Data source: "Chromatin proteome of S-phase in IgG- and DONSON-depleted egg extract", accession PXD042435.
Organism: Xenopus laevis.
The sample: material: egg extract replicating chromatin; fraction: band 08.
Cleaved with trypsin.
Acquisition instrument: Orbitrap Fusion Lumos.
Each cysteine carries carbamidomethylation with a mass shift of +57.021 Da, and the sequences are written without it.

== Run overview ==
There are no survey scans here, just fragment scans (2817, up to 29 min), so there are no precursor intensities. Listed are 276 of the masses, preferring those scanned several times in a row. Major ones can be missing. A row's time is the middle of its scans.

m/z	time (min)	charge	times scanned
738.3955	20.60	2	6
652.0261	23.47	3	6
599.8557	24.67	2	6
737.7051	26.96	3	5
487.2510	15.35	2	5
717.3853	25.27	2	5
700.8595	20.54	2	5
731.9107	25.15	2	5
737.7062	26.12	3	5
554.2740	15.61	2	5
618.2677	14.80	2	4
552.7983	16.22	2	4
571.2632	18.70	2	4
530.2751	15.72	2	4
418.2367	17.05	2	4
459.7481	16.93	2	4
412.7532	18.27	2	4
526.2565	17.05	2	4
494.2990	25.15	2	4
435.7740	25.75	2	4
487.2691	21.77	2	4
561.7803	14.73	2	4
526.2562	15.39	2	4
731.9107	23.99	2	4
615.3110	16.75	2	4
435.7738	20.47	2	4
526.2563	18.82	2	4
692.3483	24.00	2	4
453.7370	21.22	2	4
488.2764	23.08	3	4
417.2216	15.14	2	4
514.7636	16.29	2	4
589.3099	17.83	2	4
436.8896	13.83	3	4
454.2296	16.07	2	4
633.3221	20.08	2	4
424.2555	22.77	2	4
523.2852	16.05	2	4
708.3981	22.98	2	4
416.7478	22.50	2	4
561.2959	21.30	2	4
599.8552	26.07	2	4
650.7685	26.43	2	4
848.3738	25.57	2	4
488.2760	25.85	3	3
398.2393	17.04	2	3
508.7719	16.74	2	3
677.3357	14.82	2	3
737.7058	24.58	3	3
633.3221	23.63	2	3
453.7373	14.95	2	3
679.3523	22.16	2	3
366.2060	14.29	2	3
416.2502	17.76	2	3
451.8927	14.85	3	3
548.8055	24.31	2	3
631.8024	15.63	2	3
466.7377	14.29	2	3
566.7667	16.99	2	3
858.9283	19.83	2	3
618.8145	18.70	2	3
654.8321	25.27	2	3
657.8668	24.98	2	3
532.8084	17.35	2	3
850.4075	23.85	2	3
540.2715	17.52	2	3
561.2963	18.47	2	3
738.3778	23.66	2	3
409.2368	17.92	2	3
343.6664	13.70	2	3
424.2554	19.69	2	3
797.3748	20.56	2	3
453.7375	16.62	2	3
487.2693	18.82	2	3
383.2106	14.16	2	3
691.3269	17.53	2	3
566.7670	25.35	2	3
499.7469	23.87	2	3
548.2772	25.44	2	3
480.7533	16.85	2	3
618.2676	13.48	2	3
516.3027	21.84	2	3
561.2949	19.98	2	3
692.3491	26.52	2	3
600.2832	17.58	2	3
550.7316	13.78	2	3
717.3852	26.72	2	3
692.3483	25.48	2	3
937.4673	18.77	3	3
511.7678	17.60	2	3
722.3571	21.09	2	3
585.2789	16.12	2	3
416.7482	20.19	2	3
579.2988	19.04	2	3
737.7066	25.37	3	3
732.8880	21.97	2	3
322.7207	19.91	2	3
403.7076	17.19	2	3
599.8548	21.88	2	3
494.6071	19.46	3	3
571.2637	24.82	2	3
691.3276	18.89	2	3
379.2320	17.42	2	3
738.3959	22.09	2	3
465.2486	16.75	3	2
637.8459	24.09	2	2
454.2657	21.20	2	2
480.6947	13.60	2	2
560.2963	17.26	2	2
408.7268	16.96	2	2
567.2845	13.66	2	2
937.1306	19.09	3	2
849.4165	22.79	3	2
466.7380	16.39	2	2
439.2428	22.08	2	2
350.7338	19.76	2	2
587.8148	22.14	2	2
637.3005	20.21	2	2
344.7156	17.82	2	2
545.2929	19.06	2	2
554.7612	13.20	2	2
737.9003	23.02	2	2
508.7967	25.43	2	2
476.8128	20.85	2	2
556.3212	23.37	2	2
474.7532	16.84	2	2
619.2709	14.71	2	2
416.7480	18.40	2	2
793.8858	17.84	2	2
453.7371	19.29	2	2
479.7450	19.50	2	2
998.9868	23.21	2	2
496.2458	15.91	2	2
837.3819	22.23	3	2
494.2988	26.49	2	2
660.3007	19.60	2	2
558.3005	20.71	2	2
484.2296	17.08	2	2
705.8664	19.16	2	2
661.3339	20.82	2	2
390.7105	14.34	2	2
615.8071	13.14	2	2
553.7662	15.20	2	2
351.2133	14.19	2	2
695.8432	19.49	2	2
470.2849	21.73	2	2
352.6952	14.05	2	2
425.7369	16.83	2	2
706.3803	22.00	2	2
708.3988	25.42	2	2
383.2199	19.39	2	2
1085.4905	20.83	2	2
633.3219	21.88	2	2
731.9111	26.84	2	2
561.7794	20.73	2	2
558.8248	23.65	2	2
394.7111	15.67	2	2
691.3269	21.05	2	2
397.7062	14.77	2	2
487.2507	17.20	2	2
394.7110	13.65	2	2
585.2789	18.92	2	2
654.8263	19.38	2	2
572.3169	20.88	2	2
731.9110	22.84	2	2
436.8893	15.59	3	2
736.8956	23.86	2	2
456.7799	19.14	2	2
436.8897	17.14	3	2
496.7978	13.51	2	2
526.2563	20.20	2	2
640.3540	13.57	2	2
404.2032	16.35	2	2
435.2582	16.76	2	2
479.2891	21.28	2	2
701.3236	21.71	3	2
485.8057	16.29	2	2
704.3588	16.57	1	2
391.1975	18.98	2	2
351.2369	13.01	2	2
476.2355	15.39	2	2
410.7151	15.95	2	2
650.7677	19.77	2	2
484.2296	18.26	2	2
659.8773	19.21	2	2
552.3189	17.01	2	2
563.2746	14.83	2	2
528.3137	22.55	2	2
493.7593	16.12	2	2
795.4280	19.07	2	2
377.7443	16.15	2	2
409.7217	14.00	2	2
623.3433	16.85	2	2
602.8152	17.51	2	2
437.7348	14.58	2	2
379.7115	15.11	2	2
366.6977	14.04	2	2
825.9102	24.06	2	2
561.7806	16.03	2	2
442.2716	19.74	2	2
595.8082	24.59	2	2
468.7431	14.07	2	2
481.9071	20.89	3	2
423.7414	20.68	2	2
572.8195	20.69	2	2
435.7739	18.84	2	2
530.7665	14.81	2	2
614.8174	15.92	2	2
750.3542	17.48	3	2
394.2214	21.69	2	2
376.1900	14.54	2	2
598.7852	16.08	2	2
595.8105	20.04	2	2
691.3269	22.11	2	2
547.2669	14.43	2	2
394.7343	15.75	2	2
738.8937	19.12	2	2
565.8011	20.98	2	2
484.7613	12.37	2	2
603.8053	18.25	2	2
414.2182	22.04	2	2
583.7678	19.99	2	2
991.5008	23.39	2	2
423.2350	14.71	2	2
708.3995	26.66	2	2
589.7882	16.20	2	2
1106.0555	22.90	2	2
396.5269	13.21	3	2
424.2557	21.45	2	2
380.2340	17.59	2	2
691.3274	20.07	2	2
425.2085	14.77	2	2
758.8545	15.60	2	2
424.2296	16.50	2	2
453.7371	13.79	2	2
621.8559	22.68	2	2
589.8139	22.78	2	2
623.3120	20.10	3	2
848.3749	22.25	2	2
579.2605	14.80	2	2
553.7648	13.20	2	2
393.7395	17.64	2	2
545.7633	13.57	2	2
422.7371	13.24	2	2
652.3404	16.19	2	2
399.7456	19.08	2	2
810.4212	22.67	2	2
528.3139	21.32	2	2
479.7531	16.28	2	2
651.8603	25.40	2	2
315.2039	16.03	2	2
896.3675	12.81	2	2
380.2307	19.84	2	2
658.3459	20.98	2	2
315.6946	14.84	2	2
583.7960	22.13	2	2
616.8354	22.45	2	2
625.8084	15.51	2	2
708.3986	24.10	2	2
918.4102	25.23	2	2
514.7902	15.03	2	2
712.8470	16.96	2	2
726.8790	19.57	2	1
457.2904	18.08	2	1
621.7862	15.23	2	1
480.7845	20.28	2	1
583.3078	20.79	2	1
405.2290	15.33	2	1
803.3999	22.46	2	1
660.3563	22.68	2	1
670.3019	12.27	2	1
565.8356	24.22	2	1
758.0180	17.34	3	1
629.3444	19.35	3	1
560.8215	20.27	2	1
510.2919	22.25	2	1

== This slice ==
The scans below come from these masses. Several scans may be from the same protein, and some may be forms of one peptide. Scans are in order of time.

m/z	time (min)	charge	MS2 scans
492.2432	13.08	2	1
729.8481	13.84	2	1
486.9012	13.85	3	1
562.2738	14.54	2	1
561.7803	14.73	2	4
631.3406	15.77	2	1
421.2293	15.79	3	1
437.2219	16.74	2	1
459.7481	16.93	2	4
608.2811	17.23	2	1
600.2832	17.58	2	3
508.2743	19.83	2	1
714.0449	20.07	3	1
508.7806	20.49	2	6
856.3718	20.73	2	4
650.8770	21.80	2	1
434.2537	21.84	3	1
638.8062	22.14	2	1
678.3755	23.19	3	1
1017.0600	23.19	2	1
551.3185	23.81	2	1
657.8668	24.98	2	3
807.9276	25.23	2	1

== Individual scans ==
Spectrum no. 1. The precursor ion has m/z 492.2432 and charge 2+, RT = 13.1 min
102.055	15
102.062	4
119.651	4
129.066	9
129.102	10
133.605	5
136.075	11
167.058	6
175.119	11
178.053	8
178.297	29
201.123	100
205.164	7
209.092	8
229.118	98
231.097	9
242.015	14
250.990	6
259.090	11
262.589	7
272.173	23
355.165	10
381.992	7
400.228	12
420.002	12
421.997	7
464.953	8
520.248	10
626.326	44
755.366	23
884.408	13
Top candidate: VEEPEQPR (high, 99%)
From: Vasodilator-stimulated phosphoprotein (vasp.L, Q6GQB0)
Fragment annotation: {"y1+": 175.119, "y2+": 272.173, "y3+": 400.228, "y5+": 626.326, "y6+": 755.366, "y7+": 884.408, "b2+": 229.118, "a2+": 201.123, "internal EE-CO": 231.097, "internal EE": 259.090, "imm. E": 102.055}

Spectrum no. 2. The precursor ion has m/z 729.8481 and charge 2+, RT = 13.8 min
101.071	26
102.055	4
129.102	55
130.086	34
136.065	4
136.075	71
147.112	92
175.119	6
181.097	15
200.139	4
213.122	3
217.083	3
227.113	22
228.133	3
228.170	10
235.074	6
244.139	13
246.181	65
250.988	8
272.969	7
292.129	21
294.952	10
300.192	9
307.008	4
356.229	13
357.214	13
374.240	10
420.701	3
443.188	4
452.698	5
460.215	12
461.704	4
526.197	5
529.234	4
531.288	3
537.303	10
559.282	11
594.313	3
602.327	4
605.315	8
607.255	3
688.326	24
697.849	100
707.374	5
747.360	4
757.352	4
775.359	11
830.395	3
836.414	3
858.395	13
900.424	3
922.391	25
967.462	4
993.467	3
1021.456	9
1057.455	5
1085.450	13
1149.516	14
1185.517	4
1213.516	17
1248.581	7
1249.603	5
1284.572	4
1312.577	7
Top candidate: SRSEVESM(ox)YQVK (high, 99%)
From: a variant or close relative of Keratin, type II cytoskeletal 8 (P08776)
Fragment annotation: {"y1+": 147.112, "y2+": 246.181, "y3+": 374.240, "y4+": 537.303, "y7+": 900.424, "b2+": 244.139, "b4+": 460.215, "b5+": 559.282, "b6+": 688.326, "b7+": 775.359, "b8+": 922.391, "b8++": 461.704, "b9+": 1085.450, "b10+": 1213.516, "b10++": 607.255, "b11+": 1312.577, "y1-H2O+": 129.102, "y1-NH3+": 130.086, "y2-H2O+": 228.170, "y3-H2O+": 356.229, "y3-NH3+": 357.214, "y6-CH4SO+": 707.374, "y7-CH4SO+": 836.414, "b2-NH3+": 227.113, "b4-NH3+": 443.188, "b7-H2O+": 757.352, "b8-CH4SO+": 858.395, "b8-H2O++": 452.698, "b9-CH4SO+": 1021.456, "b10-CH4SO+": 1149.516, "b11-CH4SO+": 1248.581, "a5+": 531.288, "a7+": 747.360, "a9+": 1057.455, "a10+": 1185.517, "prec-CH4SO++": 697.849, "internal QV-CO": 200.139, "internal SE": 217.083, "internal QV": 228.133, "internal SM(ox)": 235.074, "internal YQ": 292.129, "internal SM(ox)YQ": 526.197, "imm. Q": 101.071, "imm. E": 102.055, "imm. Y": 136.075}

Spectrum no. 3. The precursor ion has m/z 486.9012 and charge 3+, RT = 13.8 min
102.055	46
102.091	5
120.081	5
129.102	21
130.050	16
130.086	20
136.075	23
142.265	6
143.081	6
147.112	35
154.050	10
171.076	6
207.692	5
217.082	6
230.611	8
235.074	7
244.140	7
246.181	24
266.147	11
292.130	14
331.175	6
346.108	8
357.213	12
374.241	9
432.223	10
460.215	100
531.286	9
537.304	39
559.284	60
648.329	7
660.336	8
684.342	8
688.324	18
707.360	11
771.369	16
Same neutral mass as scan 2, in a different charge state and at about the same time. The peaks in common include scan 2's b2+, b4+, b5+, b6+, y1+, y2+, y3+ and y4+.
Top candidate: SRSEVESM(ox)YQVK (high, 99%)
From: a variant or close relative of Keratin, type II cytoskeletal 8 (P08776)
Fragment annotation: {"y1+": 147.112, "y2+": 246.181, "y3+": 374.241, "y4+": 537.304, "y5+": 684.342, "y6+": 771.369, "b2+": 244.140, "b3+": 331.175, "b4+": 460.215, "b4++": 230.611, "b5+": 559.284, "b6+": 688.324, "y1-H2O+": 129.102, "y1-NH3+": 130.086, "y3-NH3+": 357.213, "a4+": 432.223, "a5+": 531.286, "internal SE": 217.082, "internal SM(ox)": 235.074, "internal YQ": 292.130, "imm. E": 102.055, "imm. Y": 136.075}

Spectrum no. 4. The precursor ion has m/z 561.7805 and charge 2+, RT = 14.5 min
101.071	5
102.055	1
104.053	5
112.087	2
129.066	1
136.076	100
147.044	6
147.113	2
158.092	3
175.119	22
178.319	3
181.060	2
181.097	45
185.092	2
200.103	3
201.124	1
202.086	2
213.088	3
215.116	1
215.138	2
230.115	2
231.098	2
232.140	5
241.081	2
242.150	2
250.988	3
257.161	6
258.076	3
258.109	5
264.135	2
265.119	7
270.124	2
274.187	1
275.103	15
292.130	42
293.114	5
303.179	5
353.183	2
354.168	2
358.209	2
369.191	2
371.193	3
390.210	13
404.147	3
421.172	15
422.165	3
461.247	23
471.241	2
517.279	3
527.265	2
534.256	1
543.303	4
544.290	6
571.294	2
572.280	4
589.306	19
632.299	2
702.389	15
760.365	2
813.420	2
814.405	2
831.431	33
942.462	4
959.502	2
Top candidate: YQELQASAGR (high, 99%)
From: a variant or close relative of Keratin, type II cytoskeletal 8 (P08776)
Fragment annotation: {"y1+": 175.119, "y2+": 232.140, "y3+": 303.179, "y4+": 390.210, "y5+": 461.247, "y6+": 589.306, "y7+": 702.389, "y8+": 831.431, "b2+": 292.130, "b3+": 421.172, "b4+": 534.256, "y1-NH3+": 158.092, "y2-NH3+": 215.116, "y6-H2O+": 571.294, "y6-NH3+": 572.280, "y8-H2O+": 813.420, "y8-NH3+": 814.405, "y9-NH3+": 942.462, "y9-H2O++": 471.241, "b2-NH3+": 275.103, "b3-NH3+": 404.147, "a2+": 264.135, "internal AG": 129.066, "internal QA": 200.103, "internal ASA": 230.115, "internal LQ": 242.150, "internal QE": 258.109, "internal QEL-H2O": 353.183, "internal QEL": 371.193, "imm. Q": 101.071, "imm. E": 102.055, "imm. R-NH3": 112.087, "imm. Y": 136.076}

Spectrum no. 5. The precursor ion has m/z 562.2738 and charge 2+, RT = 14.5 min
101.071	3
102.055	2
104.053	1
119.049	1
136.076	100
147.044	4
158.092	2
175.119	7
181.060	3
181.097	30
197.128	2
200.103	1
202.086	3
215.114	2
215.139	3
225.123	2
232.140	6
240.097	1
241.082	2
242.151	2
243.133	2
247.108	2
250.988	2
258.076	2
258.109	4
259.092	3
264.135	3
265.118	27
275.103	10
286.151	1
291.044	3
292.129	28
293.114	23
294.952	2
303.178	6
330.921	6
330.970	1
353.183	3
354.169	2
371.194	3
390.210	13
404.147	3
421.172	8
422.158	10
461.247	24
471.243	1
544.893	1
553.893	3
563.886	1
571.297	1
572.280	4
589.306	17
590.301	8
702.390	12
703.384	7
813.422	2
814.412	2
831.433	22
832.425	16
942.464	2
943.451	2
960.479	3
Compared with scan 4, the neutral mass is about 0.99 Da heavier. Shared peaks include that scan's y1+, y2+, y3+, y4+, y5+, y6+, y7+ and y8+. Shifted by that mass: that scan's b2+ to 293.114, b3+ to 422.158.
Top candidate: YQ(deam)ELQASAGR (high, 98%)
From: a variant or close relative of Keratin, type II cytoskeletal 8 (P08776)
Fragment annotation: {"y1+": 175.119, "y2+": 232.140, "y3+": 303.178, "y4+": 390.210, "y5+": 461.247, "y6+": 589.306, "y7+": 702.390, "y8+": 831.433, "y9+": 960.479, "b2+": 293.114, "b3+": 422.158, "y1-NH3+": 158.092, "y2-NH3+": 215.114, "y3-NH3+": 286.151, "y6-H2O+": 571.297, "y6-NH3+": 572.280, "y8-H2O+": 813.422, "y8-NH3+": 814.412, "y9-H2O+": 942.464, "y9-NH3+": 943.451, "b2-H2O+": 275.103, "b3-H2O+": 404.147, "a2+": 265.118, "internal QA": 200.103, "internal EL-CO": 215.139, "internal EL-H2O": 225.123, "internal Q(deam)E-H2O": 241.082, "internal LQ": 242.151, "internal EL": 243.133, "internal Q(deam)E": 259.092, "internal ELQ-H2O": 353.183, "internal ELQ": 371.194, "imm. Q": 101.071, "imm. E": 102.055, "imm. Y": 136.076}

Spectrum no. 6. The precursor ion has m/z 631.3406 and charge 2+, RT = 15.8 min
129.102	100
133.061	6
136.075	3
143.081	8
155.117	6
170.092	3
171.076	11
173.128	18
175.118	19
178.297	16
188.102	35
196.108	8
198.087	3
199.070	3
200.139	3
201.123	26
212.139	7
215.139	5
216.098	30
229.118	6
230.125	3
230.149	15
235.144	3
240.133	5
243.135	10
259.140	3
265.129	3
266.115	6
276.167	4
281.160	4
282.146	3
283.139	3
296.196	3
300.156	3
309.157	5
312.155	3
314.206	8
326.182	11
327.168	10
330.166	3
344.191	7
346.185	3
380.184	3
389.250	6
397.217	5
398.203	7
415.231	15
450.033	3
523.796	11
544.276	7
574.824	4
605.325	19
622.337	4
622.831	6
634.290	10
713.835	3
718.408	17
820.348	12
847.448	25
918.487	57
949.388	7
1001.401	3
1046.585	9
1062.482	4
Top candidate: NTKAEISELTR (high, 99%)
From: a variant or close relative of Keratin, type II cytoskeletal 8 (P08776)
Fragment annotation: {"y1+": 175.118, "y2+": 276.167, "y3+": 389.250, "y5+": 605.325, "y6+": 718.408, "y7+": 847.448, "y8+": 918.487, "y9+": 1046.585, "y9++": 523.796, "b2+": 216.098, "b3+": 344.191, "b4+": 415.231, "b5+": 544.276, "y2-NH3+": 259.140, "b2-H2O+": 198.087, "b2-NH3+": 199.070, "b3-H2O+": 326.182, "b3-NH3+": 327.168, "b4-H2O+": 397.217, "b4-NH3+": 398.203, "a2+": 188.102, "prec-H2O++": 622.337, "prec-NH3++": 622.831, "internal KA": 200.139, "internal TK-H2O": 212.139, "internal LT": 215.139, "internal TK": 230.149, "internal EI": 243.135, "internal EIS-H2O": 312.155, "internal EIS": 330.166}
Apparently also in the isolation window: SLLEGEGSSGGGGR (2+, m/z 631.80): b2+ 201.123, b3+ 314.206, y4+ 346.185, y8+ 634.290, y10+ 820.348, y12+ 1062.482

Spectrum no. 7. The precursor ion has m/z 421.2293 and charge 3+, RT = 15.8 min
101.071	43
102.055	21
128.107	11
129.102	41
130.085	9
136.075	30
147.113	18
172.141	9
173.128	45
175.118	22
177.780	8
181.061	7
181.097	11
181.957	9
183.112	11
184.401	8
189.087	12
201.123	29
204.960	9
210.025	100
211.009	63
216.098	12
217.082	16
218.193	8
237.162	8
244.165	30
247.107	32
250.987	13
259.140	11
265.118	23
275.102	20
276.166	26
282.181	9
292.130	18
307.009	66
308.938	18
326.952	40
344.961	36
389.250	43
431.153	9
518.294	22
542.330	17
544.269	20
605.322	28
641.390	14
Same neutral mass as scan 6, at another charge and at about the same time. Shared peaks include that scan's b2+, b5+, y1+, y2+, y3+ and y5+.
Top candidate: NTKAEISELTR (high, 99%)
From: a variant or close relative of Keratin, type II cytoskeletal 8 (P08776)
Fragment annotation: {"y1+": 175.118, "y2+": 276.166, "y3+": 389.250, "y4+": 518.294, "y5+": 605.322, "b2+": 216.098, "b5+": 544.269, "y2-NH3+": 259.140, "imm. E": 102.055}

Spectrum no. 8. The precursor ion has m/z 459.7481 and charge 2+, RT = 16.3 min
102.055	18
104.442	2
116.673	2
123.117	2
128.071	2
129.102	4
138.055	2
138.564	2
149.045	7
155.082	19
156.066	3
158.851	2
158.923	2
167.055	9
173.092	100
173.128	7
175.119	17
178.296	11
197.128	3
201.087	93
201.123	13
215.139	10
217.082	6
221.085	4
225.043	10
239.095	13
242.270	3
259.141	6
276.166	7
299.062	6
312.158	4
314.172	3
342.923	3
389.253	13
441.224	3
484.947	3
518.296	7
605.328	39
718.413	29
Against scan 7, this peptide measures about 343.18 Da lighter. Shared peaks include scan 7's y1+, y2+, y3+, y4+ and y5+. Moved by the same mass: that scan's b5+ to 201.087 (b2+ here).
Top candidate: AEISELTR (high, 99%)
From: a variant or close relative of Keratin, type II cytoskeletal 8 (P08776)
Fragment annotation: {"y1+": 175.119, "y2+": 276.166, "y3+": 389.253, "y4+": 518.296, "y5+": 605.328, "y6+": 718.413, "b2+": 201.087, "b3+": 314.172, "y2-NH3+": 259.141, "a2+": 173.092, "internal IS-CO": 173.128, "internal LT-H2O": 197.128, "internal IS": 201.123, "internal LT": 215.139, "internal SE": 217.082, "imm. E": 102.055}

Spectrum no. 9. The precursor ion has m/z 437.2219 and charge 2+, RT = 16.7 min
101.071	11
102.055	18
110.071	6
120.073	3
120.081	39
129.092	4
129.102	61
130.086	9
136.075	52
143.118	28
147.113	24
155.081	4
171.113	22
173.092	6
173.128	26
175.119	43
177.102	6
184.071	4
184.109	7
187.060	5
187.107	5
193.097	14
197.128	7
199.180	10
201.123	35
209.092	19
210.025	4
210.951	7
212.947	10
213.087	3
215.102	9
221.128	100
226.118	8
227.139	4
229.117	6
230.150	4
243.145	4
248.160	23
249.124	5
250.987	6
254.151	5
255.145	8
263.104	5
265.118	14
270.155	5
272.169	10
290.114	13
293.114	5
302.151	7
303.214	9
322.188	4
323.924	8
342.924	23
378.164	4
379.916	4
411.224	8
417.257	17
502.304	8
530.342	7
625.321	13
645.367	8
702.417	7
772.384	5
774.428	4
Top candidate: TFDVYTK (fairly high, 85%); other (very low, 15%)
From: Protein SCAI (XELAEV_18038452mg, A0A974C5S4)
Fragment annotation: {"y1+": 147.113, "y2+": 248.160, "y3+": 411.224, "y5+": 625.321, "y6+": 772.384, "b2+": 249.124, "y1-H2O+": 129.102, "y1-NH3+": 130.086, "y2-H2O+": 230.150, "a2+": 221.128, "internal DVY": 378.164, "imm. F": 120.081, "imm. Y": 136.075}

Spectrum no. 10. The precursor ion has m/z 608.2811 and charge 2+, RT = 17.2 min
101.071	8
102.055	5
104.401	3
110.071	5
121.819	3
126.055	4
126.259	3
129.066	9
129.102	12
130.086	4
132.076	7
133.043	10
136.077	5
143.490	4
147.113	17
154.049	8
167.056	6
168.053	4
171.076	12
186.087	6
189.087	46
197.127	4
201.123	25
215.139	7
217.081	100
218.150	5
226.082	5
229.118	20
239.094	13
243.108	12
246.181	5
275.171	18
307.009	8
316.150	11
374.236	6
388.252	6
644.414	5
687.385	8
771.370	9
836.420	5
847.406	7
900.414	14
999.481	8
Compared with scan 2, the neutral mass is about 243.13 Da lighter. The peaks in common include that scan's y1+, y2+, y3+ and y7+. Shifted by that mass: scan 2's b4+ to 217.081 (b2+ here), b5+ to 316.150 (b3+ here).
Top candidate: SEVESM(ox)YQVK (high, 99%)
From: a variant or close relative of Keratin, type II cytoskeletal 8 (P08776)
Fragment annotation: {"y1+": 147.113, "y2+": 246.181, "y3+": 374.236, "y6+": 771.370, "y7+": 900.414, "y8+": 999.481, "b2+": 217.081, "b3+": 316.150, "y1-H2O+": 129.102, "y1-NH3+": 130.086, "y7-CH4SO+": 836.420, "a2+": 189.087, "internal EV-CO": 201.123, "internal EV": 229.118, "imm. Q": 101.071, "imm. E": 102.055, "imm. Y": 136.077}

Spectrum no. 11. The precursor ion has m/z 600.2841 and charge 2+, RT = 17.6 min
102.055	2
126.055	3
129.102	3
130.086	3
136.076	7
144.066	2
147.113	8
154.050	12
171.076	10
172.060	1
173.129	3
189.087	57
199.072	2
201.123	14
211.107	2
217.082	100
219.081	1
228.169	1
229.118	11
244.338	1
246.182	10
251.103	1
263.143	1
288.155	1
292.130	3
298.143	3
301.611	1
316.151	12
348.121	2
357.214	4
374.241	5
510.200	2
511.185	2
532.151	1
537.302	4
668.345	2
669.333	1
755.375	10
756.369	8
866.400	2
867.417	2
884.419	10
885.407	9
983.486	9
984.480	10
Against scan 10, the neutral mass is about 15.99 Da lighter. Shared peaks include that scan's b2+, b3+, y1+, y2+ and y3+. Shifted by that mass: that scan's y6+ to 755.375, y7+ to 884.419, y8+ to 983.486.
Top candidate: SEVESMYQVK (high, 99%)
From: a variant or close relative of Keratin, type II cytoskeletal 8 (P08776)
Fragment annotation: {"y1+": 147.113, "y2+": 246.182, "y3+": 374.241, "y4+": 537.302, "y5+": 668.345, "y6+": 755.375, "y7+": 884.419, "y8+": 983.486, "b2+": 217.082, "b3+": 316.151, "y1-H2O+": 129.102, "y1-NH3+": 130.086, "y2-H2O+": 228.169, "y3-NH3+": 357.214, "y7-H2O+": 866.400, "b2-H2O+": 199.072, "b3-H2O+": 298.143, "a2+": 189.087, "a3+": 288.155, "internal EV-CO": 201.123, "internal EV-H2O": 211.107, "internal SM": 219.081, "internal EV": 229.118, "internal YQ": 292.130, "internal ESM": 348.121, "internal SMYQ": 510.200, "internal ESMY": 511.185, "imm. E": 102.055, "imm. Y": 136.076}

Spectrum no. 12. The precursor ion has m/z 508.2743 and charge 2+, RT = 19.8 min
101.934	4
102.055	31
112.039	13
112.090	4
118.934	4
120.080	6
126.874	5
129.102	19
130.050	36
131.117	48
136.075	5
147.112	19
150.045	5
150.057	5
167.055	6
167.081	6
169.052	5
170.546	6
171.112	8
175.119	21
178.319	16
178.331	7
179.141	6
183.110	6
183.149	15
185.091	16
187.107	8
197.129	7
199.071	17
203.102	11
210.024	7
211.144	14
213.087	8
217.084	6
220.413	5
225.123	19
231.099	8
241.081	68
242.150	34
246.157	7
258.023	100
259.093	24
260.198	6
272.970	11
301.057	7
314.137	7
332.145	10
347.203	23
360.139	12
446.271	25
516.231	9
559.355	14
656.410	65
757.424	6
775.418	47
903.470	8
Top candidate: (ac)-SETPLVTAR (high, 99%)
From: Vasodilator-stimulated phosphoprotein (vasp.L, Q6GQB0)
Fragment annotation: {"y1+": 175.119, "y2+": 246.157, "y3+": 347.203, "y4+": 446.271, "y5+": 559.355, "y6+": 656.410, "b1+": 130.050, "b2+": 259.093, "b3+": 360.139, "b2-H2O+": 241.081, "a1+": 102.055, "a2+": 231.099, "a3+": 332.145}

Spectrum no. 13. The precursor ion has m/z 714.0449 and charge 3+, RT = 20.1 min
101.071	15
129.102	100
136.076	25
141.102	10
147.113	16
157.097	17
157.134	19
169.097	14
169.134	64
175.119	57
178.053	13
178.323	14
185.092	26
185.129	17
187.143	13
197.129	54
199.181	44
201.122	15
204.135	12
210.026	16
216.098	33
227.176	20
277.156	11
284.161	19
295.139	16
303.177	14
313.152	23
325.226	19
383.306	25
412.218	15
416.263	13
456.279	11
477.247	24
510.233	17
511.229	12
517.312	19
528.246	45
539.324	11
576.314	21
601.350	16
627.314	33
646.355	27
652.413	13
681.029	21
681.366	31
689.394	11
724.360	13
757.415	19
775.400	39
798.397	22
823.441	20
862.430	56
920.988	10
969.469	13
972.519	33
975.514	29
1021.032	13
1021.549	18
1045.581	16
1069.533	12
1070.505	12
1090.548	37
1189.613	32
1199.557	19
Top candidate: VPSQSQPVKVDLSEETLQR (high, 99%)
From: TIMELESS-interacting protein (tipin.L, A0A1L8H168)
Fragment annotation: {"y1+": 175.119, "y2+": 303.177, "y3+": 416.263, "y4+": 517.312, "y5+": 646.355, "y6+": 775.400, "y7+": 862.430, "y8+": 975.514, "y9+": 1090.548, "y10+": 1189.613, "y13++": 757.415, "y17++": 972.519, "y18++": 1021.032, "y18+++": 681.029, "b2+": 197.129, "b3+": 284.161, "b4+": 412.218, "b6+": 627.314, "b7+": 724.360, "b8+": 823.441, "a2+": 169.134, "internal PS-CO": 157.097, "internal PS": 185.092, "internal LS": 201.122, "internal SQ": 216.098, "internal PSQ-H2O": 295.139, "internal PSQ": 313.152, "internal PVK": 325.226, "internal PSQSQ": 528.246, "internal PVKVD": 539.324, "imm. Q": 101.071, "y18+++ M+1": 681.366}

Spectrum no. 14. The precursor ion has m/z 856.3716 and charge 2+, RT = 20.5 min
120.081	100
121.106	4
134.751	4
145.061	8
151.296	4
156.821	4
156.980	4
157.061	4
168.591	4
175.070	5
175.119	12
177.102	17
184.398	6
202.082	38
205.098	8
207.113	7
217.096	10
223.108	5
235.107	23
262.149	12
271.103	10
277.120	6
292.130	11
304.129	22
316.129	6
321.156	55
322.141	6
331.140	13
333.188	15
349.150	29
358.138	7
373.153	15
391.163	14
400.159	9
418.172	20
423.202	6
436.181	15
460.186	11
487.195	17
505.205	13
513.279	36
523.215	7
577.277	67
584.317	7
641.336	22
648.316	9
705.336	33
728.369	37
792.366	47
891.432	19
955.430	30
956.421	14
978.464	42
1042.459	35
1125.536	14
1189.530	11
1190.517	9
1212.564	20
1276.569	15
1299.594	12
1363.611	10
Top candidate: SGGFSSFSYSGAPM(ox)ASR (high, 99%)
From: Keratin, type II cytoskeletal 8 (P08776) (or a close relative)
Fragment annotation: {"y1+": 175.119, "y2+": 262.149, "y3+": 333.188, "y5+": 577.277, "y6+": 648.316, "y7+": 705.336, "y8+": 792.366, "y9+": 955.430, "y10+": 1042.459, "y11+": 1189.530, "y12+": 1276.569, "b2+": 145.061, "b3+": 202.082, "b4+": 349.150, "b5+": 436.181, "b6+": 523.215, "y5-CH4SO+": 513.279, "y6-CH4SO+": 584.317, "y7-CH4SO+": 641.336, "y8-CH4SO+": 728.369, "y9-CH4SO+": 891.432, "y10-CH4SO+": 978.464, "y11-CH4SO+": 1125.536, "y12-CH4SO+": 1212.564, "y13-CH4SO+": 1299.594, "b4-H2O+": 331.140, "b5-H2O+": 418.172, "b6-H2O+": 505.205, "a4+": 321.156, "internal SS-H2O": 157.061, "internal SS": 175.070, "internal GF-CO": 177.102, "internal GF": 205.098, "internal FS-CO": 207.113, "internal FS-H2O": 217.096, "internal FS": 235.107, "internal GFS": 292.130, "internal FSS-H2O": 304.129, "internal FSS": 322.141, "internal GAPM(ox)": 373.153, "imm. F": 120.081}

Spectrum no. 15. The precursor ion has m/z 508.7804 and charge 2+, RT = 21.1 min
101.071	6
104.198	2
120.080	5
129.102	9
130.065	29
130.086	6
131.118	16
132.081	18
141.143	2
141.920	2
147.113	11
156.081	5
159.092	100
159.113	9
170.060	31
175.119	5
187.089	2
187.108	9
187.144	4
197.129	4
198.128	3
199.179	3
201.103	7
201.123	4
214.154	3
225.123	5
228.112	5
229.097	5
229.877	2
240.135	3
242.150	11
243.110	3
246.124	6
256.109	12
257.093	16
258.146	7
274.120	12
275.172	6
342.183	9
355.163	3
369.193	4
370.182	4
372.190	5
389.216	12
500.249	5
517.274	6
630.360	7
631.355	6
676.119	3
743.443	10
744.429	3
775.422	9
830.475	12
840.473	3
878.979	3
Top candidate: WSLLQNQK (high, 99%)
From: a variant or close relative of Keratin, type II cytoskeletal 8 (P08776)
Fragment annotation: {"y1+": 147.113, "y2+": 275.172, "y3+": 389.216, "y4+": 517.274, "y5+": 630.360, "y6+": 743.443, "y7+": 830.475, "b2+": 274.120, "y1-H2O+": 129.102, "y1-NH3+": 130.086, "y2-NH3+": 258.146, "y3-NH3+": 372.190, "y4-NH3+": 500.249, "b2-H2O+": 256.109, "b3-H2O+": 369.193, "a2+": 246.124, "internal SL": 201.123, "internal LQ-CO": 214.154, "internal LQ": 242.150, "internal QN": 243.110, "imm. Q": 101.071, "imm. W": 159.092}

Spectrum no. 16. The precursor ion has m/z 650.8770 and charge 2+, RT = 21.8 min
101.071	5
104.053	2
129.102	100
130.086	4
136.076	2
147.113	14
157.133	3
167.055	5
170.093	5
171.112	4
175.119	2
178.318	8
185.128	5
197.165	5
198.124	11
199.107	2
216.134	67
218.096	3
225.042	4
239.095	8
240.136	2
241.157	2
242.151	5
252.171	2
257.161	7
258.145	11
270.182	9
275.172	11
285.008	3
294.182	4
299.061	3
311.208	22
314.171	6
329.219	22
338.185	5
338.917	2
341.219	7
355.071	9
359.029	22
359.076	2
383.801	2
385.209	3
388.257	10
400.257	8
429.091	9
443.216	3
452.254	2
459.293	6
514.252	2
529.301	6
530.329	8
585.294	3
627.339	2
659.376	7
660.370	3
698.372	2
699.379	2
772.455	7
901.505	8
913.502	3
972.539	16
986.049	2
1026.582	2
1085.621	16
Top candidate: SKLAELEAALQK (high, 99%)
From: a variant or close relative of Keratin, type II cytoskeletal 8 (P08776)
Fragment annotation: {"y1+": 147.113, "y2+": 275.172, "y3+": 388.257, "y4+": 459.293, "y5+": 530.329, "y6+": 659.376, "y7+": 772.455, "y8+": 901.505, "y9+": 972.539, "y10+": 1085.621, "b2+": 216.134, "b3+": 329.219, "b4+": 400.257, "b5+": 529.301, "b9+": 913.502, "b10+": 1026.582, "y1-H2O+": 129.102, "y1-NH3+": 130.086, "y2-H2O+": 257.161, "y2-NH3+": 258.145, "b2-H2O+": 198.124, "b2-NH3+": 199.107, "b3-H2O+": 311.208, "internal LA-CO": 157.133, "internal LA": 185.128, "internal LQ": 242.151, "internal LAE": 314.171, "internal LEAA": 385.209, "internal AELE": 443.216, "imm. Q": 101.071}

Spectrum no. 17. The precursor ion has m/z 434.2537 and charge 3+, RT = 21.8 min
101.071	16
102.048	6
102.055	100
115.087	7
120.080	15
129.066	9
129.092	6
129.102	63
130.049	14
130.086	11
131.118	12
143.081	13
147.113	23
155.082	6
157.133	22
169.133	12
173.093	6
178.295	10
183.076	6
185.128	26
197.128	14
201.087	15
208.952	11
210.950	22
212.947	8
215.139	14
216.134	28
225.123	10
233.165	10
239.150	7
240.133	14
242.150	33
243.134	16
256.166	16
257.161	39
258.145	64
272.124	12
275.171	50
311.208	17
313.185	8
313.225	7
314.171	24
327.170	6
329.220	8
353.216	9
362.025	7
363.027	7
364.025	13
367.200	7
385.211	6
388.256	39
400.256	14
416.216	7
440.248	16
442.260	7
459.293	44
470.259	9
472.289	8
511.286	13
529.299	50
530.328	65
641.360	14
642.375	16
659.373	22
Same neutral mass as scan 16, in a different charge state and at about the same time. Shared peaks include that scan's b4+, b5+, y1+, y2+, y3+, y4+, y5+ and y6+.
Top candidate: SKLAELEAALQK (high, 99%)
From: a variant or close relative of Keratin, type II cytoskeletal 8 (P08776)
Fragment annotation: {"y1+": 147.113, "y2+": 275.171, "y3+": 388.256, "y4+": 459.293, "y5+": 530.328, "y6+": 659.373, "b2+": 216.134, "b3+": 329.220, "b4+": 400.256, "b5+": 529.299, "y1-H2O+": 129.102, "y1-NH3+": 130.086, "y2-H2O+": 257.161, "y2-NH3+": 258.145, "y6-H2O+": 641.360, "b3-H2O+": 311.208, "b5-H2O+": 511.286, "b6-NH3++": 313.185, "internal AA-CO": 115.087, "internal AA": 143.081, "internal LA-CO": 157.133, "internal AE-CO": 173.093, "internal AE-H2O": 183.076, "internal LA": 185.128, "internal AE": 201.087, "internal EL-CO": 215.139, "internal EL-H2O": 225.123, "internal LQ": 242.150, "internal EL": 243.134, "internal AAL": 256.166, "internal EAA": 272.124, "internal KLA": 313.225, "internal LAE": 314.171, "internal LEAA": 385.211, "imm. Q": 101.071, "imm. E": 102.055}

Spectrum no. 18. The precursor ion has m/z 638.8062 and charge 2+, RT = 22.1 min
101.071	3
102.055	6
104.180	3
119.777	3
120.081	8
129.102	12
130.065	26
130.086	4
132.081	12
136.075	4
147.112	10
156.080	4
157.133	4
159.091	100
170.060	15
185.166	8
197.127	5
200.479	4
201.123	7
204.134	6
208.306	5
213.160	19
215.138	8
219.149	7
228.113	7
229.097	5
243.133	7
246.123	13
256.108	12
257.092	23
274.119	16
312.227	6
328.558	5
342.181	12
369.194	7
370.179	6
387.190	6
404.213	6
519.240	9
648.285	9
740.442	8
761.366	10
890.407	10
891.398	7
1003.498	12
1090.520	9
Top candidate: WSLELEDQEK (high, 99%)
From: Nuclear pore glycoprotein p62 (nup62.L, A0A8J1LET0)
Fragment annotation: {"y1+": 147.112, "y3+": 404.213, "y4+": 519.240, "y5+": 648.285, "y6+": 761.366, "y7+": 890.407, "y8+": 1003.498, "y9+": 1090.520, "b2+": 274.119, "y1-H2O+": 129.102, "y1-NH3+": 130.086, "y3-NH3+": 387.190, "b2-H2O+": 256.108, "b3-H2O+": 369.194, "a2+": 246.123, "internal SL": 201.123, "internal LE-CO": 215.138, "internal LE": 243.133, "imm. Q": 101.071, "imm. E": 102.055, "imm. W": 159.091}

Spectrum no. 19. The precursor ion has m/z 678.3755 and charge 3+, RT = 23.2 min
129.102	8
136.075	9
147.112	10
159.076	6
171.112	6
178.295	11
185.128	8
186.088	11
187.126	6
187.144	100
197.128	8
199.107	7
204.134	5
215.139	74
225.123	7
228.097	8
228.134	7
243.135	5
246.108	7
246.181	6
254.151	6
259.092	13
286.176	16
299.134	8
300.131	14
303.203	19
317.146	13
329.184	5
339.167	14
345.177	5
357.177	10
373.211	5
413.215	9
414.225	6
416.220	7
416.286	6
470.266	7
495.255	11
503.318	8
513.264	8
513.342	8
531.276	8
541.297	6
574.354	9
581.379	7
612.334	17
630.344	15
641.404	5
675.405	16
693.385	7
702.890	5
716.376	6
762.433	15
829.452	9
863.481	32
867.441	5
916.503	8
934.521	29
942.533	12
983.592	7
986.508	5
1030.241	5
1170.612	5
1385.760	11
Top candidate: TLASSAVPTGTLATSTASLGVK (high, 99%)
From: Nuclear pore glycoprotein p62 (nup62.L, A0A8J1LET0)
Fragment annotation: {"y1+": 147.112, "y2+": 246.181, "y3+": 303.203, "y4+": 416.286, "y5+": 503.318, "y6+": 574.354, "y7+": 675.405, "y8+": 762.433, "y9+": 863.481, "y10+": 934.521, "b2+": 215.139, "b3+": 286.176, "b4+": 373.211, "b6+": 531.276, "b7+": 630.344, "b11+": 986.508, "y1-H2O+": 129.102, "y10-H2O+": 916.503, "y15-H2O+": 1385.760, "y15-H2O++": 693.385, "b2-H2O+": 197.128, "b6-H2O+": 513.264, "b7-H2O+": 612.334, "a2+": 187.144, "internal AS": 159.076, "internal AV": 171.112, "internal LA": 185.128, "internal PT": 199.107, "internal ASS-H2O": 228.097, "internal ASS": 246.108, "internal ASSA": 317.146, "internal ASLG": 329.184, "internal SSAV": 345.177, "internal PTGT": 357.177, "internal PTGTLA": 541.297}

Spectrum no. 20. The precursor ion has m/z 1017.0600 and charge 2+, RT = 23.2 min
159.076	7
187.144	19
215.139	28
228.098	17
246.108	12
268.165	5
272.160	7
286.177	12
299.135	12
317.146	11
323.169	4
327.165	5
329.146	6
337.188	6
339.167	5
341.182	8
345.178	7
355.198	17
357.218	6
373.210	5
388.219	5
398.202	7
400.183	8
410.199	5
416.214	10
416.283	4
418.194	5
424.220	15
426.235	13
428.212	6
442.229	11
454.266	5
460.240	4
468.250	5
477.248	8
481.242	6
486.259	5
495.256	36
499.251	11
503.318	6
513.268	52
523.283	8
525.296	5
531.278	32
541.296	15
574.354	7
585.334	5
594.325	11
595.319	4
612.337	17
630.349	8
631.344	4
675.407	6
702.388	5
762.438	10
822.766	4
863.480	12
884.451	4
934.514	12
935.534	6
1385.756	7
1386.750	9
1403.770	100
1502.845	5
The same neutral mass as scan 19, in a different charge state and at about the same time. Recurring here: scan 19's b7+, y4+, y5+, y6+, y7+, y8+, y9+ and y10+.
Top candidate: TLASSAVPTGTLATSTASLGVK (high, 99%)
From: Nuclear pore glycoprotein p62 (nup62.L, A0A8J1LET0)
Fragment annotation: {"y4+": 416.283, "y5+": 503.318, "y6+": 574.354, "y7+": 675.407, "y8+": 762.438, "y9+": 863.480, "y10+": 934.514, "y15+": 1403.770, "y15++": 702.388, "y16+": 1502.845, "b2+": 215.139, "b3+": 286.177, "b4+": 373.210, "b5+": 460.240, "b6+": 531.278, "b7+": 630.349, "y13-H2O++": 594.325, "y15-H2O+": 1385.756, "y15-NH3+": 1386.750, "b3-H2O+": 268.165, "b4-H2O+": 355.198, "b5-H2O+": 442.229, "b6-H2O+": 513.268, "b7-H2O+": 612.337, "a2+": 187.144, "internal AS": 159.076, "internal ASS-H2O": 228.098, "internal ASS": 246.108, "internal LAS": 272.160, "internal ASSA": 317.146, "internal SSAV": 345.178, "internal PTGTLA": 541.296}

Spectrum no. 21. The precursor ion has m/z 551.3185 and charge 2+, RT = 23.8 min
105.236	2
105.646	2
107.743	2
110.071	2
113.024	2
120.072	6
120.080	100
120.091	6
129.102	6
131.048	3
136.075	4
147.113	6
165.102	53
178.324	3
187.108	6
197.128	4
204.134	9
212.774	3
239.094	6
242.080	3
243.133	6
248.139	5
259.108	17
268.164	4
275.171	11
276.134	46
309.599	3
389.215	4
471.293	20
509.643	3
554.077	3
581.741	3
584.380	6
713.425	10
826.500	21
Top candidate: FQLELPVAGK (high, 99%)
From: Sequestosome-1 (sqstm1.L, Q6PGS1)
Fragment annotation: {"y1+": 147.113, "y2+": 204.134, "y3+": 275.171, "y5+": 471.293, "y6+": 584.380, "y7+": 713.425, "y8+": 826.500, "b2+": 276.134, "b3+": 389.215, "y1-H2O+": 129.102, "y2-NH3+": 187.108, "b2-NH3+": 259.108, "a2+": 248.139, "internal PV": 197.128, "internal LE": 243.133, "internal PVA": 268.164, "imm. F": 120.080}

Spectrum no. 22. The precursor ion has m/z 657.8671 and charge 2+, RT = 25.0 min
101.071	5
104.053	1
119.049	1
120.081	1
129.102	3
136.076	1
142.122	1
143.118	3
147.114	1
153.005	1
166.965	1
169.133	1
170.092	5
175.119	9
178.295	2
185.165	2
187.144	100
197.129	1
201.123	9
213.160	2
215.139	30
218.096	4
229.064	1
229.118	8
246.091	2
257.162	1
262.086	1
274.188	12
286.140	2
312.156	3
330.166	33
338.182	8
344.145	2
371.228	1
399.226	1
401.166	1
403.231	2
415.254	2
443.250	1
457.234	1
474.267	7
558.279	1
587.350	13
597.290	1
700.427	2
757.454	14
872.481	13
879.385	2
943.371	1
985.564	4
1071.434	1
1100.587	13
Top candidate: TLDLDGIIAEVR (high, 99%)
From: a variant or close relative of Keratin, type II cytoskeletal 8 (P08776)
Fragment annotation: {"y1+": 175.119, "y2+": 274.188, "y3+": 403.231, "y4+": 474.267, "y5+": 587.350, "y6+": 700.427, "y7+": 757.454, "y8+": 872.481, "y9+": 985.564, "y10+": 1100.587, "b2+": 215.139, "b3+": 330.166, "b4+": 443.250, "b5+": 558.279, "y2-NH3+": 257.162, "y4-NH3+": 457.234, "b2-H2O+": 197.129, "b3-H2O+": 312.156, "b6-H2O+": 597.290, "a2+": 187.144, "a4+": 415.254, "internal LD-CO": 201.123, "internal LD": 229.118, "internal LDG": 286.140, "internal DLD": 344.145, "internal LDGI": 399.226, "internal DLDG": 401.166}

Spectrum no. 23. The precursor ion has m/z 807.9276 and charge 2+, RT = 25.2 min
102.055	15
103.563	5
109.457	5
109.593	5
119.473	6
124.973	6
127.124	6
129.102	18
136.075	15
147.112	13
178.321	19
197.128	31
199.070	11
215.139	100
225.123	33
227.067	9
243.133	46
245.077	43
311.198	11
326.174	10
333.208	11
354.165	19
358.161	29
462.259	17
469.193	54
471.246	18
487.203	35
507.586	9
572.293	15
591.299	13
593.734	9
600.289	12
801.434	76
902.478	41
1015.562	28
Top candidate: ELEDLLTPLEESVK (high, 99%)
From: Nuclear pore glycoprotein p62 (nup62.L, A0A8J1LET0)
Fragment annotation: {"y1+": 147.112, "y3+": 333.208, "y4+": 462.259, "y5+": 591.299, "y7+": 801.434, "y8+": 902.478, "y9+": 1015.562, "b2+": 243.133, "b4+": 487.203, "b5+": 600.289, "y1-H2O+": 129.102, "b2-H2O+": 225.123, "b3-H2O+": 354.165, "b4-H2O+": 469.193, "a1+": 102.055, "a2+": 215.139, "a5+": 572.293, "internal ED-H2O": 227.067, "internal ED": 245.077, "internal LED": 358.161, "internal LEDL": 471.246}

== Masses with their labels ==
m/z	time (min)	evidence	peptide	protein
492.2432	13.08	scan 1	VEEPEQPR	vasp.L
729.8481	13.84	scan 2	SRSEVESM(ox)YQVK	a variant or close relative of Keratin, type II cytoskeletal 8 (P08776)
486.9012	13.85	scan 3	SRSEVESM(ox)YQVK	a variant or close relative of Keratin, type II cytoskeletal 8 (P08776)
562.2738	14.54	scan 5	YQ(deam)ELQASAGR	a variant or close relative of Keratin, type II cytoskeletal 8 (P08776)
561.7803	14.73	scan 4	YQELQASAGR	a variant or close relative of Keratin, type II cytoskeletal 8 (P08776)
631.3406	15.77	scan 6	NTKAEISELTR	a variant or close relative of Keratin, type II cytoskeletal 8 (P08776)
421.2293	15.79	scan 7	NTKAEISELTR	a variant or close relative of Keratin, type II cytoskeletal 8 (P08776)
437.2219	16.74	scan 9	TFDVYTK	Protein SCAI (A0A974C5S4)
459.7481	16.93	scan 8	AEISELTR	a variant or close relative of Keratin, type II cytoskeletal 8 (P08776)
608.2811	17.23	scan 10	SEVESM(ox)YQVK	a variant or close relative of Keratin, type II cytoskeletal 8 (P08776)
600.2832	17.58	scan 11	SEVESMYQVK	a variant or close relative of Keratin, type II cytoskeletal 8 (P08776)
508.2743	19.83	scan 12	(ac)-SETPLVTAR	vasp.L
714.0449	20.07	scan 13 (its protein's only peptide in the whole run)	VPSQSQPVKVDLSEETLQR	tipin.L (rests on one peptide)
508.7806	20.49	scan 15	WSLLQNQK	a variant or close relative of Keratin, type II cytoskeletal 8 (P08776)
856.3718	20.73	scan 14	SGGFSSFSYSGAPM(ox)ASR	Keratin, type II cytoskeletal 8 (P08776) (or a close relative)
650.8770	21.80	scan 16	SKLAELEAALQK	a variant or close relative of Keratin, type II cytoskeletal 8 (P08776)
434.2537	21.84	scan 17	SKLAELEAALQK	a variant or close relative of Keratin, type II cytoskeletal 8 (P08776)
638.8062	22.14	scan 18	WSLELEDQEK	nup62.L
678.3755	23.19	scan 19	TLASSAVPTGTLATSTASLGVK	nup62.L
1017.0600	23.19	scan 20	TLASSAVPTGTLATSTASLGVK	nup62.L
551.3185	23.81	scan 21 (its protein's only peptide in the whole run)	FQLELPVAGK	sqstm1.L (rests on one peptide)
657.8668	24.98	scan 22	TLDLDGIIAEVR	a variant or close relative of Keratin, type II cytoskeletal 8 (P08776)
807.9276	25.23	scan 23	ELEDLLTPLEESVK	nup62.L

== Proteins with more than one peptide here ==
- Scans 1 and 12: 2 peptides of Vasodilator-stimulated phosphoprotein (vasp.L, Q6GQB0). These scans cover residues 2-10 and 127-134 of its 386 residues.
- Scans 2, 3, 4, 5, 6, 7, 8, 10, 11, 14, 15, 16, 17 and 22: 9 peptides of Keratin, type II cytoskeletal 8 (P08776) or of its close relatives.
- Scans 18, 19, 20 and 23: 3 peptides of Nuclear pore glycoprotein p62 (nup62.L, A0A8J1LET0). These scans cover residues 314-335, 374-383 and 436-449 of its 556 residues.